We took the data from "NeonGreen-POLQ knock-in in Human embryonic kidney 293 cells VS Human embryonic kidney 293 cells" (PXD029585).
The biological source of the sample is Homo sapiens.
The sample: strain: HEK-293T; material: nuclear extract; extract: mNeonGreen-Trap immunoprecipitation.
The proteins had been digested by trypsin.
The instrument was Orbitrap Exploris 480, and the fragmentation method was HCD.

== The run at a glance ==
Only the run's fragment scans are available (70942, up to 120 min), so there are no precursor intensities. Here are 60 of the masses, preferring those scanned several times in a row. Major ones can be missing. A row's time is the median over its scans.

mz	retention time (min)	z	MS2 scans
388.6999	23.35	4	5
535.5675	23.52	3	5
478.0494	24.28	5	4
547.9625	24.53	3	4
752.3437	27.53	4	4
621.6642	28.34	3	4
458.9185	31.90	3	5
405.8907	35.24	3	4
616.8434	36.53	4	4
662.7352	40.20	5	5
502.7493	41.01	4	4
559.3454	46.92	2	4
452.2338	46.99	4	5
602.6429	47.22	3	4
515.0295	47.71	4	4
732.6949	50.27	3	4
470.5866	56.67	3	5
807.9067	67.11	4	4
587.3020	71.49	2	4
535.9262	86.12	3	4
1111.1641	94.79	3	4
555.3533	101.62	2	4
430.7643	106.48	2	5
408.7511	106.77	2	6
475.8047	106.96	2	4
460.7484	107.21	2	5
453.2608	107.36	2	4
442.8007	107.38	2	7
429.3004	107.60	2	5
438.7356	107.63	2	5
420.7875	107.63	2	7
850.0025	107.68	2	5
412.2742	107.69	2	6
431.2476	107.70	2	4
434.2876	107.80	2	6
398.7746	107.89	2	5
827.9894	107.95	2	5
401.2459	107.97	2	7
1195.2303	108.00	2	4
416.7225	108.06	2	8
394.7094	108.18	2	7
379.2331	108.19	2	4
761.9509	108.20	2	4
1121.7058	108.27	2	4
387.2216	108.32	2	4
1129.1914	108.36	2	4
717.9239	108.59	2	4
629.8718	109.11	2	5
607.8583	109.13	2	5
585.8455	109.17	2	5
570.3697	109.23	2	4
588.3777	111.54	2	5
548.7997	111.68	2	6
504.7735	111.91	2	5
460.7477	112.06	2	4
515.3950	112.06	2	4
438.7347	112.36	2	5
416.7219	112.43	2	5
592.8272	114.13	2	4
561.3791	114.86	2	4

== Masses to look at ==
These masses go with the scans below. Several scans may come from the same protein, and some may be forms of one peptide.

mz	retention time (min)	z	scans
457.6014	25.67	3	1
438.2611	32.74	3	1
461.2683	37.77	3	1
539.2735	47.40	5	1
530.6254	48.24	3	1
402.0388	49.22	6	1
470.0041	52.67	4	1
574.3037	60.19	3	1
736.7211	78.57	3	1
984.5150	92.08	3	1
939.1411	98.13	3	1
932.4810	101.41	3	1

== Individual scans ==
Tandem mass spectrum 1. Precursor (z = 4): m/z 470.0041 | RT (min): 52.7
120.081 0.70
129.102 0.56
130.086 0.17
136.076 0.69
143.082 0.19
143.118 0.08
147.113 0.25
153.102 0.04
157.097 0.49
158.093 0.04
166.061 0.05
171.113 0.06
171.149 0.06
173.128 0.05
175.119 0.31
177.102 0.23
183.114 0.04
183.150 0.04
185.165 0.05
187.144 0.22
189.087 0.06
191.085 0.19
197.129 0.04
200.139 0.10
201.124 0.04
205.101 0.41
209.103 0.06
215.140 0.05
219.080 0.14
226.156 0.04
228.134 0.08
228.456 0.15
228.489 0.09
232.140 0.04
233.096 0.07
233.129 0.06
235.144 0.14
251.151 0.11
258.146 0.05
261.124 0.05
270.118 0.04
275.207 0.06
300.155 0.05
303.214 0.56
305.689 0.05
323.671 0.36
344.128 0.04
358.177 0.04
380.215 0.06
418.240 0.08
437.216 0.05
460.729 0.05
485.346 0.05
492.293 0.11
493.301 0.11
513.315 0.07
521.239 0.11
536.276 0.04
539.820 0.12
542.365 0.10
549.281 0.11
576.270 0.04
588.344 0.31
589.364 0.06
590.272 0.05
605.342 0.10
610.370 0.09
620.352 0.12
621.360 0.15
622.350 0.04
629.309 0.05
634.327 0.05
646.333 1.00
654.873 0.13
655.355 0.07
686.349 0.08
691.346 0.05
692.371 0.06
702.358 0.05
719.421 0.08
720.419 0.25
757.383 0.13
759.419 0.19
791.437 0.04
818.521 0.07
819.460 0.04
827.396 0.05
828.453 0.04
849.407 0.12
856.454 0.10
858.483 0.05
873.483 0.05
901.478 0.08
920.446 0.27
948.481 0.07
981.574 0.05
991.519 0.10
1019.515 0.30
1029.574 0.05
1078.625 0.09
Putative peptide: VYDRVSVEAVLPMDKR (confidence 98%)
Source protein: Phosphatidylinositol N-acetylglucosaminyltransferase subunit A (PIGA, P37287)
Fragment annotation:
  175.12 y1 +R
  303.21 y2 +K
  418.24 y3 +D
  549.28 y4 +M
  646.33 y5 +P
  323.67 y5++
  759.42 y6 +L
  380.22 y6++
  858.48 y7 +V
  948.48 b8
  1019.52 b9 +A
  158.09 y1-NH3
  629.31 y5-NH3
  702.36 b6-H2O
  235.14 a2
  991.52 a9
  300.16 VEA internal
  344.13 PMD internal
  136.08 imm Y

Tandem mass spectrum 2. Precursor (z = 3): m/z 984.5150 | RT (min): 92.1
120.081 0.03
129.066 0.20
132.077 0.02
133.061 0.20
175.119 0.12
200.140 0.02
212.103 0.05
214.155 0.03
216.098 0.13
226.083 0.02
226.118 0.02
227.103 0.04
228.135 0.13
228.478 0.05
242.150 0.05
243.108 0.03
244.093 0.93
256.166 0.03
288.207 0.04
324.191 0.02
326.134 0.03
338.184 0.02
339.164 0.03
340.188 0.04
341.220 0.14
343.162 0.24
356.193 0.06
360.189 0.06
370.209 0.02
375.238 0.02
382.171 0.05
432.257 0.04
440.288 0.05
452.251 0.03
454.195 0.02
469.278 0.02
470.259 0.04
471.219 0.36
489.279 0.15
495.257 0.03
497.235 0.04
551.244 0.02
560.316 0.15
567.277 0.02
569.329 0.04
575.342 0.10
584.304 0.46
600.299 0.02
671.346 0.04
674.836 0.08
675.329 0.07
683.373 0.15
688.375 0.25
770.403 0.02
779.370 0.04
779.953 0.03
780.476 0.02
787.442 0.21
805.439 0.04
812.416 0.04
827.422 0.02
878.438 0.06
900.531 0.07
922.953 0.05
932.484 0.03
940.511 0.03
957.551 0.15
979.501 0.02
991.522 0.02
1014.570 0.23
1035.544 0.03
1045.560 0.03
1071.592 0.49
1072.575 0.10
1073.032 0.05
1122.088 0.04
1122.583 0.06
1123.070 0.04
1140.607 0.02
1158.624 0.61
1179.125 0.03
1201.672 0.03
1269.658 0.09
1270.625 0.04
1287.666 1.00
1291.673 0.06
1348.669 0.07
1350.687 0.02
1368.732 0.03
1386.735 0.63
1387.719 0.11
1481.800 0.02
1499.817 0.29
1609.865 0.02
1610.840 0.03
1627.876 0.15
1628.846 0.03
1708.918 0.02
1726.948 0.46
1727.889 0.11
Putative peptide: AALNPEIVSVIPNAVDPTDFTPDPFRR (confidence 90%)
Source protein: Phosphatidylinositol N-acetylglucosaminyltransferase subunit A (PIGA, P37287)
Fragment annotation:
  175.12 y1 +R
  575.34 y4 +PFR
  1035.54 y8
  1348.67 y11 +PTD
  674.84 y11++
  922.95 y16++
  979.50 y17++ +I
  1122.09 y20++ +VSV
  1291.67 y23++ +PEI
  256.17 b3 +AAL
  370.21 b4 +N
  770.40 y6-NH3
  567.28 y9-NH3++
  120.08 imm F
  1122.58 y20++ isotope

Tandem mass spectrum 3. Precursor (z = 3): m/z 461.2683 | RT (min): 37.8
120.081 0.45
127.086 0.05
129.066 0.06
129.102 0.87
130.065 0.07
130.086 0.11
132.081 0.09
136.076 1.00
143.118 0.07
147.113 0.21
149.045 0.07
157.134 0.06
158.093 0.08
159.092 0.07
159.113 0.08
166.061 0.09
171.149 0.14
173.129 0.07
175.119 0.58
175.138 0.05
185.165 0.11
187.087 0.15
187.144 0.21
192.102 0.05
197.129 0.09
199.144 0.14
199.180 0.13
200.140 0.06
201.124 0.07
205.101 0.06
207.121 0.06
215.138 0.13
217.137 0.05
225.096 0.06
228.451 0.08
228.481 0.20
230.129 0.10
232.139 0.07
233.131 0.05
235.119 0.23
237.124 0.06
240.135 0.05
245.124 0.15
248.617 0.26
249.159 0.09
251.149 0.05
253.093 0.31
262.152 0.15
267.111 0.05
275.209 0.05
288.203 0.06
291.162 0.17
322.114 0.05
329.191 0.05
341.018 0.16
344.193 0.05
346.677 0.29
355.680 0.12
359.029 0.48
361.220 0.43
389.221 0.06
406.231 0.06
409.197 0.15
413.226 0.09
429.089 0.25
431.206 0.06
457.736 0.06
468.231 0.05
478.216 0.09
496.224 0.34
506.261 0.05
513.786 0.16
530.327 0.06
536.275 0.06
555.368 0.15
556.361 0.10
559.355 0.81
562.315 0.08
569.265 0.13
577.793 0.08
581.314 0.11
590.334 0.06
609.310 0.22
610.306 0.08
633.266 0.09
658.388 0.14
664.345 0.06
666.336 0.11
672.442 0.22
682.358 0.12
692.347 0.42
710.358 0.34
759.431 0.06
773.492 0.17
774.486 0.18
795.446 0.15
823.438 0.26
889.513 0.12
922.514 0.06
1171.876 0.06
Putative peptide: RHDSITIVVVSR (confidence 99%)
Source protein: Phosphatidylinositol N-acetylglucosaminyltransferase subunit A (PIGA, P37287)
Fragment annotation:
  175.12 y1 +R
  262.15 y2 +S
  361.22 y3 +V
  559.36 y5 +VV
  672.44 y6 +I
  773.49 y7 +T
  409.20 b3 +RHD
  205.10 b3++
  496.22 b4 +S
  248.62 b4++
  609.31 b5 +I
  710.36 b6 +T
  355.68 b6++
  823.44 b7 +I
  922.51 b8 +V
  158.09 y1-NH3
  245.12 y2-NH3
  344.19 y3-NH3
  478.22 b4-H2O
  692.35 b6-H2O
  346.68 b6-H2O++
  468.23 a4
  581.31 a5
  795.45 a7

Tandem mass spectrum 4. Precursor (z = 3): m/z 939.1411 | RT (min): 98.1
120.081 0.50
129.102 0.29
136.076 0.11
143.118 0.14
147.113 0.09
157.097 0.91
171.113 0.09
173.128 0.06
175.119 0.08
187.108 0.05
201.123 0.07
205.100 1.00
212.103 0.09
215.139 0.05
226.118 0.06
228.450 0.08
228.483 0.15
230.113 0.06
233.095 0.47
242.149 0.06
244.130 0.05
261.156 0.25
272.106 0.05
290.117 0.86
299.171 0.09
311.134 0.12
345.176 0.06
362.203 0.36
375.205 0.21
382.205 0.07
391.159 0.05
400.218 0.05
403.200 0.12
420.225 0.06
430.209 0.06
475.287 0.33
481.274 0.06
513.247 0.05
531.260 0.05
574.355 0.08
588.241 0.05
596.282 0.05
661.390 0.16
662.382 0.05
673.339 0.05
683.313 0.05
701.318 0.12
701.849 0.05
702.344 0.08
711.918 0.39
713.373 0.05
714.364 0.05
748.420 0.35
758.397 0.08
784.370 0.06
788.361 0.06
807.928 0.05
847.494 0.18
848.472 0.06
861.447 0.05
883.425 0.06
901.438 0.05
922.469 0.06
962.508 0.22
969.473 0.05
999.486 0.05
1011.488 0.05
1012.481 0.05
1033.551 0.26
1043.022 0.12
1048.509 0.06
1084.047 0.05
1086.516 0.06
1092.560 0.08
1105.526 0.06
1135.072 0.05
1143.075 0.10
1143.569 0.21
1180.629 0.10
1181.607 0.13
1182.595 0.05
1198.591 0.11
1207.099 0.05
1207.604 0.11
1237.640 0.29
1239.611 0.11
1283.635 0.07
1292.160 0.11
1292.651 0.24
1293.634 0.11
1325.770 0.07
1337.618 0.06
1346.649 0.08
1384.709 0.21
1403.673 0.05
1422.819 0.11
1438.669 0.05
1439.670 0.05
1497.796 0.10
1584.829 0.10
Putative peptide: TMGLQTVFTDHSLFGFADVSSVLTNK (confidence 99%)
Source protein: Phosphatidylinositol N-acetylglucosaminyltransferase subunit A (PIGA, P37287)
Fragment annotation:
  147.11 y1 +K
  261.16 y2 +N
  362.20 y3 +T
  475.29 y4 +L
  574.36 y5 +V
  661.39 y6 +S
  748.42 y7 +S
  847.49 y8 +V
  962.51 y9 +D
  1033.55 y10 +A
  1180.63 y11 +F
  1237.64 y12 +G
  1384.71 y13 +F
  1497.80 y14 +L
  1584.83 y15 +S
  861.45 y16++ +H
  1043.02 y19++ +FTD
  1092.56 y20++ +V
  1143.08 y21++ +T
  1207.10 y22++ +Q
  1292.16 y24++ +GL
  233.10 b2 +TM
  290.12 b3 +G
  403.20 b4 +L
  531.26 b5 +Q
  129.10 y1-H2O
  244.13 y2-NH3
  345.18 y3-NH3
  1084.05 y20-NH3++
  1198.59 y22-NH3++
  1283.64 y24-NH3++
  272.11 b3-H2O
  513.25 b5-H2O
  883.43 b16-NH3++
  205.10 a2
  375.21 a4
  143.12 GL-CO internal
  171.11 GL internal
  173.13 TV-CO internal
  187.11 VS internal
  201.12 TV internal
  212.10 QT-H2O internal
  215.14 LT internal
  230.11 QT internal
  242.15 LQ internal
  299.17 GLQ internal
  391.16 GFAD internal
  400.22 GLQT internal
  430.21 MGLQ internal
  120.08 imm F
  1143.57 y21++ isotope
  1207.60 y22++ isotope
  1292.65 y24++ isotope

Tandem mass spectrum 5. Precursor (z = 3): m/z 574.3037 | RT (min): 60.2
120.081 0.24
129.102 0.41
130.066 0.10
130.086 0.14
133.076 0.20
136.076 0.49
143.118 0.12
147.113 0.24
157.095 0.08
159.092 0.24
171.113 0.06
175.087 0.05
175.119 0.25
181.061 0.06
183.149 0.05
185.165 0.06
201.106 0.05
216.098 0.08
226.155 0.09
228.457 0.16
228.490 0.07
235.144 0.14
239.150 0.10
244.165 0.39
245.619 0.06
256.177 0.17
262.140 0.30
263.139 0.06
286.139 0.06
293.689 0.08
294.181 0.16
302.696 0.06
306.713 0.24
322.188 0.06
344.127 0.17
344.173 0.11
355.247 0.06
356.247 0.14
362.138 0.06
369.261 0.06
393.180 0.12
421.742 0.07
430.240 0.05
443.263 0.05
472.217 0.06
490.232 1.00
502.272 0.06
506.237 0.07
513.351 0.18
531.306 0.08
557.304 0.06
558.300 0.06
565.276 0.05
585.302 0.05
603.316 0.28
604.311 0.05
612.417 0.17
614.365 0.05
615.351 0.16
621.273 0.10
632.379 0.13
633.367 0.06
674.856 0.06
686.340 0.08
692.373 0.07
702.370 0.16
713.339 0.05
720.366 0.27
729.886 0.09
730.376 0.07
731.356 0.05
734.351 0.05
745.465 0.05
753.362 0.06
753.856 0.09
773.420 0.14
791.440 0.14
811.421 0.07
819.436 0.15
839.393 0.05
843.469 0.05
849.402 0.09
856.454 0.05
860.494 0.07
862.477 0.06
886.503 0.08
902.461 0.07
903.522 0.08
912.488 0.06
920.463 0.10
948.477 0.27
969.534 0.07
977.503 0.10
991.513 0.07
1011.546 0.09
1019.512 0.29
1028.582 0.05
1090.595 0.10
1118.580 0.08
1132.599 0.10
Relative to scan 1, this peptide measures about 156.10 Da lighter. Shared peaks include scan 1's b8 and b9. Moved by the same mass, divided by the ion's charge: that scan's y2 to 147.11 (y1 here), y3 to 262.14 (y2 here), y4 to 393.18 (y3 here), y5 to 490.23 (y4 here), y5++ to 245.62 (y4++ here).
Putative peptide: VYDRVSVEAVLPMDK (confidence 99%)
Source protein: Phosphatidylinositol N-acetylglucosaminyltransferase subunit A (PIGA, P37287)
Fragment annotation:
  147.11 y1 +K
  262.14 y2 +D
  393.18 y3 +M
  490.23 y4 +P
  245.62 y4++
  603.32 y5 +L
  773.42 y7 +AV
  902.46 y8 +E
  729.89 y13++
  811.42 y14++ +Y
  263.14 b2 +VY
  720.37 b6
  819.44 b7 +V
  948.48 b8 +E
  1019.51 b9 +A
  1118.58 b10 +V
  730.38 b13++ +LPM
  129.10 y1-H2O
  130.09 y1-NH3
  472.22 y4-H2O
  585.30 y5-H2O
  235.14 a2
  692.37 a6
  791.44 a7
  991.51 a9
  344.13 PMD internal
  136.08 imm Y

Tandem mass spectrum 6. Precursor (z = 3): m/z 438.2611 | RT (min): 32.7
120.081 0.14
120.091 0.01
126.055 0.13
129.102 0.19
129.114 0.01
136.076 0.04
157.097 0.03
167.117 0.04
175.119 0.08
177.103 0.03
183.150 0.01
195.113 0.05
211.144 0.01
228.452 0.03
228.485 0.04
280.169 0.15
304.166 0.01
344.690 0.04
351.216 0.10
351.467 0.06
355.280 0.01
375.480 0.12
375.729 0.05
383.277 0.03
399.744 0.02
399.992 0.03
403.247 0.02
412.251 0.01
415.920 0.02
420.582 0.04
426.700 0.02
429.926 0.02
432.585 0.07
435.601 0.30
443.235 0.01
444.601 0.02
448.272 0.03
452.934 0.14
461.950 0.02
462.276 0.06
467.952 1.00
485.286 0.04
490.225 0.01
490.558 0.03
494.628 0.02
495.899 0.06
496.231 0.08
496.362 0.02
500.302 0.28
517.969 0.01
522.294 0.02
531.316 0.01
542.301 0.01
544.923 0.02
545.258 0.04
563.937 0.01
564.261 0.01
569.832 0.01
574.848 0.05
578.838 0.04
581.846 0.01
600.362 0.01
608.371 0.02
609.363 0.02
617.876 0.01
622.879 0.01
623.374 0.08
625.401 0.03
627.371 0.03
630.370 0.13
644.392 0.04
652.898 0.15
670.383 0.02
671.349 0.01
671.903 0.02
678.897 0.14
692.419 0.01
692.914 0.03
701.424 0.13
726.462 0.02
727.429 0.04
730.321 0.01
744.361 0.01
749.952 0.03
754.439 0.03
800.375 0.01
Putative peptide: RIILEEVRER (confidence 90%)
Source protein: Phosphatidylinositol N-acetylglucosaminyltransferase subunit A (PIGA, P37287)
Fragment annotation:
  175.12 y1 +R
  304.17 y2 +E
  280.17 y4++ +VR
  344.69 y5++ +E
  522.29 y8++ +ILE
  578.84 y9++ +I
  383.28 b3 +RII
  496.36 b4 +L
  625.40 b5 +E
  754.44 b6 +E
  569.83 b9++ +VRE
  443.24 y3-NH3
  542.30 y4-NH3
  671.35 y5-NH3
  608.37 b5-NH3
  129.11 a1
  355.28 a3
  432.59 precursor-NH3+++

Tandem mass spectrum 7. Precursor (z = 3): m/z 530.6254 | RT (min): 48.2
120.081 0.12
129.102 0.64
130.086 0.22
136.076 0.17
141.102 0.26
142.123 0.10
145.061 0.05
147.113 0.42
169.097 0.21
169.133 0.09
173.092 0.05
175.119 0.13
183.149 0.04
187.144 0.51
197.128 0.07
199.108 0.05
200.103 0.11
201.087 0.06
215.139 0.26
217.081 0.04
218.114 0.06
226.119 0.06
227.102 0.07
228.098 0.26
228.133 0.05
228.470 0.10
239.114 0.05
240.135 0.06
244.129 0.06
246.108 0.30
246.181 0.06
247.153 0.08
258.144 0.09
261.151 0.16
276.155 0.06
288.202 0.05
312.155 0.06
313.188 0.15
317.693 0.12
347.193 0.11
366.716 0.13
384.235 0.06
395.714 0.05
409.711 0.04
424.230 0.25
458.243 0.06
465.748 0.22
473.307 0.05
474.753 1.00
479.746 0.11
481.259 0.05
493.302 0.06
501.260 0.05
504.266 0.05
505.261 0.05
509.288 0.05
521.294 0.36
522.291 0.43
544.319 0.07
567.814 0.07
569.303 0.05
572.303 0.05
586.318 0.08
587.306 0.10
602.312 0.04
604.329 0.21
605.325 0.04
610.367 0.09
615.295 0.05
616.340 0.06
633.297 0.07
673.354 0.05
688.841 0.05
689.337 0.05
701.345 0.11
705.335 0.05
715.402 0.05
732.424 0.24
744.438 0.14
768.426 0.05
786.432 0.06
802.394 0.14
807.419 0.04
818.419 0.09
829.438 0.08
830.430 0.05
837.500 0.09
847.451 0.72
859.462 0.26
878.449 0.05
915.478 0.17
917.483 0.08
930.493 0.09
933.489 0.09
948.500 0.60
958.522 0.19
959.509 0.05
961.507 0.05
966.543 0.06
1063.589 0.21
Putative peptide: SGTLPAPENIHNIVK (confidence 90%)
Source protein: Phosphatidylinositol N-acetylglucosaminyltransferase subunit A (PIGA, P37287)
Fragment annotation:
  147.11 y1 +K
  246.18 y2 +V
  473.31 y4 +NI
  610.37 y5 +H
  837.50 y7 +NI
  966.54 y8 +E
  1063.59 y9 +P
  567.81 y10++ +A
  616.34 y11++ +P
  145.06 b2 +SG
  246.11 b3 +T
  129.10 y1-H2O
  130.09 y1-NH3
  228.10 b3-H2O
  218.11 a3
Further peaks fit a co-eluting peptide: RLNHLVDSLQQLR, 3+, precursor 531.31. Ions: y1 175.12, y2 288.20, b3 384.24, b4 521.29, y4 544.32, y6 744.44, y7 859.46

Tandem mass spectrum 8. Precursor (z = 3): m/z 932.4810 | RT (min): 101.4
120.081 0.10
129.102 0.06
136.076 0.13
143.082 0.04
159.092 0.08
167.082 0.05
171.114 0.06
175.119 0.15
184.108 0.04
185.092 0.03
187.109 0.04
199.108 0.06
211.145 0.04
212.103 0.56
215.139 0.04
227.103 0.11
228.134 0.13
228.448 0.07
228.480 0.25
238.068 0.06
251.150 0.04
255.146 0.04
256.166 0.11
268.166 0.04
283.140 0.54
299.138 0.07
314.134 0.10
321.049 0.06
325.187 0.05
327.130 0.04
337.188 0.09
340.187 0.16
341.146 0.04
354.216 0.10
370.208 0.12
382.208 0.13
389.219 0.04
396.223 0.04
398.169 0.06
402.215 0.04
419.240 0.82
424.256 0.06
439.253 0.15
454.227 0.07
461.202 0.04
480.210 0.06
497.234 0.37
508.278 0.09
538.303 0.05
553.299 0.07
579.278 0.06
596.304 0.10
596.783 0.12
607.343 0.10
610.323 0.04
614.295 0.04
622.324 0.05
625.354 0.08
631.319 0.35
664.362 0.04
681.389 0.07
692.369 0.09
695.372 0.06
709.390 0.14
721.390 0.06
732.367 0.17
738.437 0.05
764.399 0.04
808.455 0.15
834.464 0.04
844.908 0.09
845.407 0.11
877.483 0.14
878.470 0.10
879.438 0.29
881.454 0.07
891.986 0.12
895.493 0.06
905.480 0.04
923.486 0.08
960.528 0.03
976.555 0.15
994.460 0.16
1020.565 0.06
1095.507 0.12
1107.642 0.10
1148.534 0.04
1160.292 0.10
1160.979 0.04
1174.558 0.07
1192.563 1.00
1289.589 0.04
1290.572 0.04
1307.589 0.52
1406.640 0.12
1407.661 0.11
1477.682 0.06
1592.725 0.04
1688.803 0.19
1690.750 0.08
Against scan 2, this peptide measures about 156.10 Da lighter. The peaks in common include that scan's b3, b4 and y1. Shifted by that mass, divided by the ion's charge: scan 2's y4 to 419.24 (y3 here), y8 to 879.44 (y7 here), y11 to 1192.56 (y10 here), y11++ to 596.78 (y10++ here), y16++ to 844.91 (y15++ here).
Putative peptide: AALNPEIVSVIPNAVDPTDFTPDPFR (confidence 99%)
Source protein: Phosphatidylinositol N-acetylglucosaminyltransferase subunit A (PIGA, P37287)
Fragment annotation:
  175.12 y1 +R
  419.24 y3 +PF
  631.32 y5 +PD
  732.37 y6 +T
  879.44 y7 +F
  994.46 y8 +D
  1095.51 y9 +T
  1192.56 y10 +P
  596.78 y10++
  1307.59 y11 +D
  1406.64 y12 +V
  1477.68 y13 +A
  1688.80 y15 +PN
  844.91 y15++
  143.08 b2 +AA
  256.17 b3 +L
  370.21 b4 +N
  596.30 b6 +PE
  709.39 b7 +I
  808.46 b8 +V
  895.49 b9 +S
  1107.64 b11 +VI
  402.22 y3-NH3
  614.30 y5-NH3
  1174.56 y10-H2O
  1289.59 y11-H2O
  1290.57 y11-NH3
  579.28 b6-NH3
  692.37 b7-NH3
  877.48 b9-H2O
  878.47 b9-NH3
  976.56 b10-H2O
  681.39 a7
  171.11 AV internal
  184.11 NP-CO internal
  187.11 VS internal
  199.11 PT internal
  211.15 IP internal
  212.10 NP internal
  227.10 PE internal
  228.13 LN internal
  283.14 PNA internal
  314.13 DPT internal
  325.19 LNP internal
  340.19 PEI internal
  341.15 NPE internal
  382.21 PNAV internal
  396.22 ALNP internal
  424.26 VIPN internal
  439.25 PEIV internal
  454.23 LNPE internal
  461.20 PTDF internal
  497.23 PNAVD internal
  625.35 PEIVSV internal
  120.08 imm F
  845.41 y15++ isotope

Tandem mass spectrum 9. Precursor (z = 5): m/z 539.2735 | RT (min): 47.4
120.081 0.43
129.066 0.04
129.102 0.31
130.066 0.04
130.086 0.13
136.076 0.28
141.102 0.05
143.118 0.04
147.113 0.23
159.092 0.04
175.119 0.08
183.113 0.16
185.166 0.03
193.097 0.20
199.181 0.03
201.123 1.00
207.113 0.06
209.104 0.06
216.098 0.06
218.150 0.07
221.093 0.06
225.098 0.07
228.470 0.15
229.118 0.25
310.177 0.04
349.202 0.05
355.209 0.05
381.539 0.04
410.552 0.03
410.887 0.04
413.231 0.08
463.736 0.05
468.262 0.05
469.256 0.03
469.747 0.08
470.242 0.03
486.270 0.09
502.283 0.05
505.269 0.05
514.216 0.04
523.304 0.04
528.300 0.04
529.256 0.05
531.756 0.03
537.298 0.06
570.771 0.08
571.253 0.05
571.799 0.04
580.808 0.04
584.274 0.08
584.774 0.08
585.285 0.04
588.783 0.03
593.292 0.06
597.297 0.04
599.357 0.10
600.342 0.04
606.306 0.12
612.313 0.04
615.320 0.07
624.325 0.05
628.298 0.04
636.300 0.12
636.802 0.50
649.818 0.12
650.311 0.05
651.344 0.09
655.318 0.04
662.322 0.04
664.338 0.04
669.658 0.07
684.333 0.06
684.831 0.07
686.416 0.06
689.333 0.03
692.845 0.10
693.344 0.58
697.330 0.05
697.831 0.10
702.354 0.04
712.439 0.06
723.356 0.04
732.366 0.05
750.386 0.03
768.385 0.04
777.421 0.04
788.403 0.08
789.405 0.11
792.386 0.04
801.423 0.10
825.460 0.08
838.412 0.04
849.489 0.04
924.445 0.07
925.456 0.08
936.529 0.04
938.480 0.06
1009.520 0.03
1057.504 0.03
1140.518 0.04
Putative peptide: ERVTIIHSHSSFSAMAHDALFHAK (confidence 99%)
Source protein: Phosphatidylinositol N-acetylglucosaminyltransferase subunit A (PIGA, P37287)
Fragment annotation:
  147.11 y1 +K
  218.15 y2 +A
  355.21 y3 +H
  502.28 y4 +F
  801.42 y7 +DAL
  938.48 y8 +H
  469.75 y8++
  1009.52 y9 +A
  505.27 y9++
  606.31 y11++ +AM
  649.82 y12++ +S
  723.36 y13++ +F
  486.27 b4
  599.36 b5 +I
  712.44 b6 +I
  849.49 b7 +H
  936.53 b8 +S
  537.30 b9++ +H
  580.81 b10++ +S
  624.33 b11++ +S
  669.66 b18+++
  693.34 b19+++ +A
  129.10 y1-H2O
  130.09 y1-NH3
  201.12 y2-NH3
  597.30 y11-H2O++
  468.26 b4-H2O
  528.30 b9-H2O++
  571.80 b10-H2O++
  615.32 b11-H2O++
  732.37 b13-H2O++
  768.39 b14-NH3++
  209.10 AH internal
  225.10 HS internal
  469.26 ALFH internal
  120.08 imm F

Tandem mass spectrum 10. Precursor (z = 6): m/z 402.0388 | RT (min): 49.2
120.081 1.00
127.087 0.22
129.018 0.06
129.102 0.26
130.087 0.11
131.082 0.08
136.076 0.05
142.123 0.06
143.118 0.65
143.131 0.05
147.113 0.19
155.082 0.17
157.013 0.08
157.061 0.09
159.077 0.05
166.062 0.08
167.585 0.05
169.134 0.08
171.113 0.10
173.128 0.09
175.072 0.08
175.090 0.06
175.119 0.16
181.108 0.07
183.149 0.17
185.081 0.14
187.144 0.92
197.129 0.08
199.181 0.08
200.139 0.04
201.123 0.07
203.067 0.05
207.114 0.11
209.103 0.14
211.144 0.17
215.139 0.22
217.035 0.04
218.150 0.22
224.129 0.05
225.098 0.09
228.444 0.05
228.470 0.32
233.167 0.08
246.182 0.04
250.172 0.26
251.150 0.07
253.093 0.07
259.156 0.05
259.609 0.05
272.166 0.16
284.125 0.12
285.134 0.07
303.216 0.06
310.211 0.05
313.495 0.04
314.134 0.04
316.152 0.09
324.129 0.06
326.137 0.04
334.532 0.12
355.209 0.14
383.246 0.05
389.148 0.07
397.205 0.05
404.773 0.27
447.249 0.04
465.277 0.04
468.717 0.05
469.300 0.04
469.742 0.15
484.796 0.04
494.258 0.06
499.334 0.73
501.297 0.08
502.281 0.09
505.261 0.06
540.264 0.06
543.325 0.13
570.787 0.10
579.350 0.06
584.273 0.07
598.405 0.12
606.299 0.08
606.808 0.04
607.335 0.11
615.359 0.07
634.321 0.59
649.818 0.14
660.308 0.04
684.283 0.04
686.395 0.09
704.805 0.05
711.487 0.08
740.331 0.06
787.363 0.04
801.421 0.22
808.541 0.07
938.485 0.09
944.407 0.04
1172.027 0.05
Against scan 9, the neutral mass is about 285.14 Da lighter. Recurring here: scan 9's y3, y4, y7, y8, y8++, y9++, y11++ and y12++. Shifted by that mass: scan 9's b4 to 201.12 (b2 here).
Putative peptide: VTIIHSHSSFSAMAHDALFHAK (confidence 99%)
Source protein: Phosphatidylinositol N-acetylglucosaminyltransferase subunit A (PIGA, P37287)
Fragment annotation:
  147.11 y1 +K
  218.15 y2 +A
  355.21 y3 +H
  502.28 y4 +F
  615.36 y5 +L
  686.40 y6 +A
  801.42 y7 +D
  938.49 y8 +H
  469.74 y8++
  313.50 y8+++
  505.26 y9++ +A
  570.79 y10++ +M
  606.30 y11++ +A
  649.82 y12++ +S
  201.12 b2 +VT
  634.32 b12++
  129.10 y1-H2O
  130.09 y1-NH3
  200.14 y2-H2O
  173.13 a2
  324.13 AHD internal
  465.28 TIIH internal
  120.08 imm F

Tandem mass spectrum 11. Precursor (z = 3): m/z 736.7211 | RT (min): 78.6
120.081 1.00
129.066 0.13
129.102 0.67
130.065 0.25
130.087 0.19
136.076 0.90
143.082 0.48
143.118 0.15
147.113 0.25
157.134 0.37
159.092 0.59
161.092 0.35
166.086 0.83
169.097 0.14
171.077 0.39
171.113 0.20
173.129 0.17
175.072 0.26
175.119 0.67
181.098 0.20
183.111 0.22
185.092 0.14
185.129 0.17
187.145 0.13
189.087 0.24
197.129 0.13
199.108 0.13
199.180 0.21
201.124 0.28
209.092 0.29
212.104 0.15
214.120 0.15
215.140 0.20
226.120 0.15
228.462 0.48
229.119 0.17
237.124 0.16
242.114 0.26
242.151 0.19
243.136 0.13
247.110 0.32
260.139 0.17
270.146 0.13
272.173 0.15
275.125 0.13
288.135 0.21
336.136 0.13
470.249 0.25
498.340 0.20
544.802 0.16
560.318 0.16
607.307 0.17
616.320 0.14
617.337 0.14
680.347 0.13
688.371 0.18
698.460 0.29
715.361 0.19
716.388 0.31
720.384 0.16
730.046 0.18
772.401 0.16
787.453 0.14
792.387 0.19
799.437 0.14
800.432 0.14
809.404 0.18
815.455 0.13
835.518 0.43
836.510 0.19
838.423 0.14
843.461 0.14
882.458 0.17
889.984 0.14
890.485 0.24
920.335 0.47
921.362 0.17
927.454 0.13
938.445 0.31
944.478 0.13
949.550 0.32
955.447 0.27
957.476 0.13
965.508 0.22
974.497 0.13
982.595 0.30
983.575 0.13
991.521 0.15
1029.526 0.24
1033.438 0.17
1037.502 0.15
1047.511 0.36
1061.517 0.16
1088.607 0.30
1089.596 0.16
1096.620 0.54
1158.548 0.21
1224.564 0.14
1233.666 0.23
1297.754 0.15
Putative peptide: VM[Oxidation]YNQSTATTLFHSLPLLR (confidence 90%)
Source protein: Phosphatidylinositol N-acetylglucosaminyltransferase subunit A (PIGA, P37287)
Fragment annotation:
  175.12 y1 +R
  498.34 y4 +PLL
  698.46 y6 +SL
  835.52 y7 +H
  982.60 y8 +F
  1297.75 y11 +TTL
  247.11 b2 +VM[Oxidation]
  183.11 b2-CH4SO
  120.08 imm F
  136.08 imm Y

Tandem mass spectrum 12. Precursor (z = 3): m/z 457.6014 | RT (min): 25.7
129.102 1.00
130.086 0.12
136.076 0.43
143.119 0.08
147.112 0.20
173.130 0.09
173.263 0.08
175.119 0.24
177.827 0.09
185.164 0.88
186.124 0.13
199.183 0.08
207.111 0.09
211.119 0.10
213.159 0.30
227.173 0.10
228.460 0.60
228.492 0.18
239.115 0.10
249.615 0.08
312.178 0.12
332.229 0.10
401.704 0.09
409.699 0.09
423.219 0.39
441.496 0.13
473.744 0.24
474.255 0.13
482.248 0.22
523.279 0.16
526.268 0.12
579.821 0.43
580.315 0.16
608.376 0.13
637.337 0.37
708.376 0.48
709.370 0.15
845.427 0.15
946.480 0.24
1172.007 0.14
Putative peptide: VIIVTHAYGNRK (confidence 98%)
Source protein: Phosphatidylinositol N-acetylglucosaminyltransferase subunit A (PIGA, P37287)
Fragment annotation:
  147.11 y1 +K
  637.34 y5
  708.38 y6 +A
  845.43 y7 +H
  423.22 y7++
  946.48 y8 +T
  473.74 y8++
  523.28 y9++ +V
  579.82 y10++ +I
  213.16 b2 +VI
  129.10 y1-H2O
  130.09 y1-NH3
  185.16 a2
  211.12 TH-CO internal
  227.17 II internal
  239.12 TH internal
  136.08 imm Y

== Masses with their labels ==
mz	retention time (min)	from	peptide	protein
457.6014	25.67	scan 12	VIIVTHAYGNRK	PIGA
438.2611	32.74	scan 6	RIILEEVRER	PIGA
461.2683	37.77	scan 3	RHDSITIVVVSR	PIGA
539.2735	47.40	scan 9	ERVTIIHSHSSFSAMAHDALFHAK	PIGA
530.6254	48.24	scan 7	SGTLPAPENIHNIVK	PIGA
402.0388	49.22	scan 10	VTIIHSHSSFSAMAHDALFHAK	PIGA
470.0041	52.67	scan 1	VYDRVSVEAVLPMDKR	PIGA
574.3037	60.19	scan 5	VYDRVSVEAVLPMDK	PIGA
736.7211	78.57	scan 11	VM[Oxidation]YNQSTATTLFHSLPLLR	PIGA
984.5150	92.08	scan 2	AALNPEIVSVIPNAVDPTDFTPDPFRR	PIGA
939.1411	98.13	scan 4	TMGLQTVFTDHSLFGFADVSSVLTNK	PIGA
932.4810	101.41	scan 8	AALNPEIVSVIPNAVDPTDFTPDPFR	PIGA

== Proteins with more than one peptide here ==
- Scans 1, 2, 3, 4, 5, 6, 7, 8, 9, 10, 11 and 12: 12 peptides of Phosphatidylinositol N-acetylglucosaminyltransferase subunit A (PIGA, P37287). These scans cover residues 67-78, 96-114, 120-169, 196-233, 268-277, 368-382 and 397-412 of its 484 residues.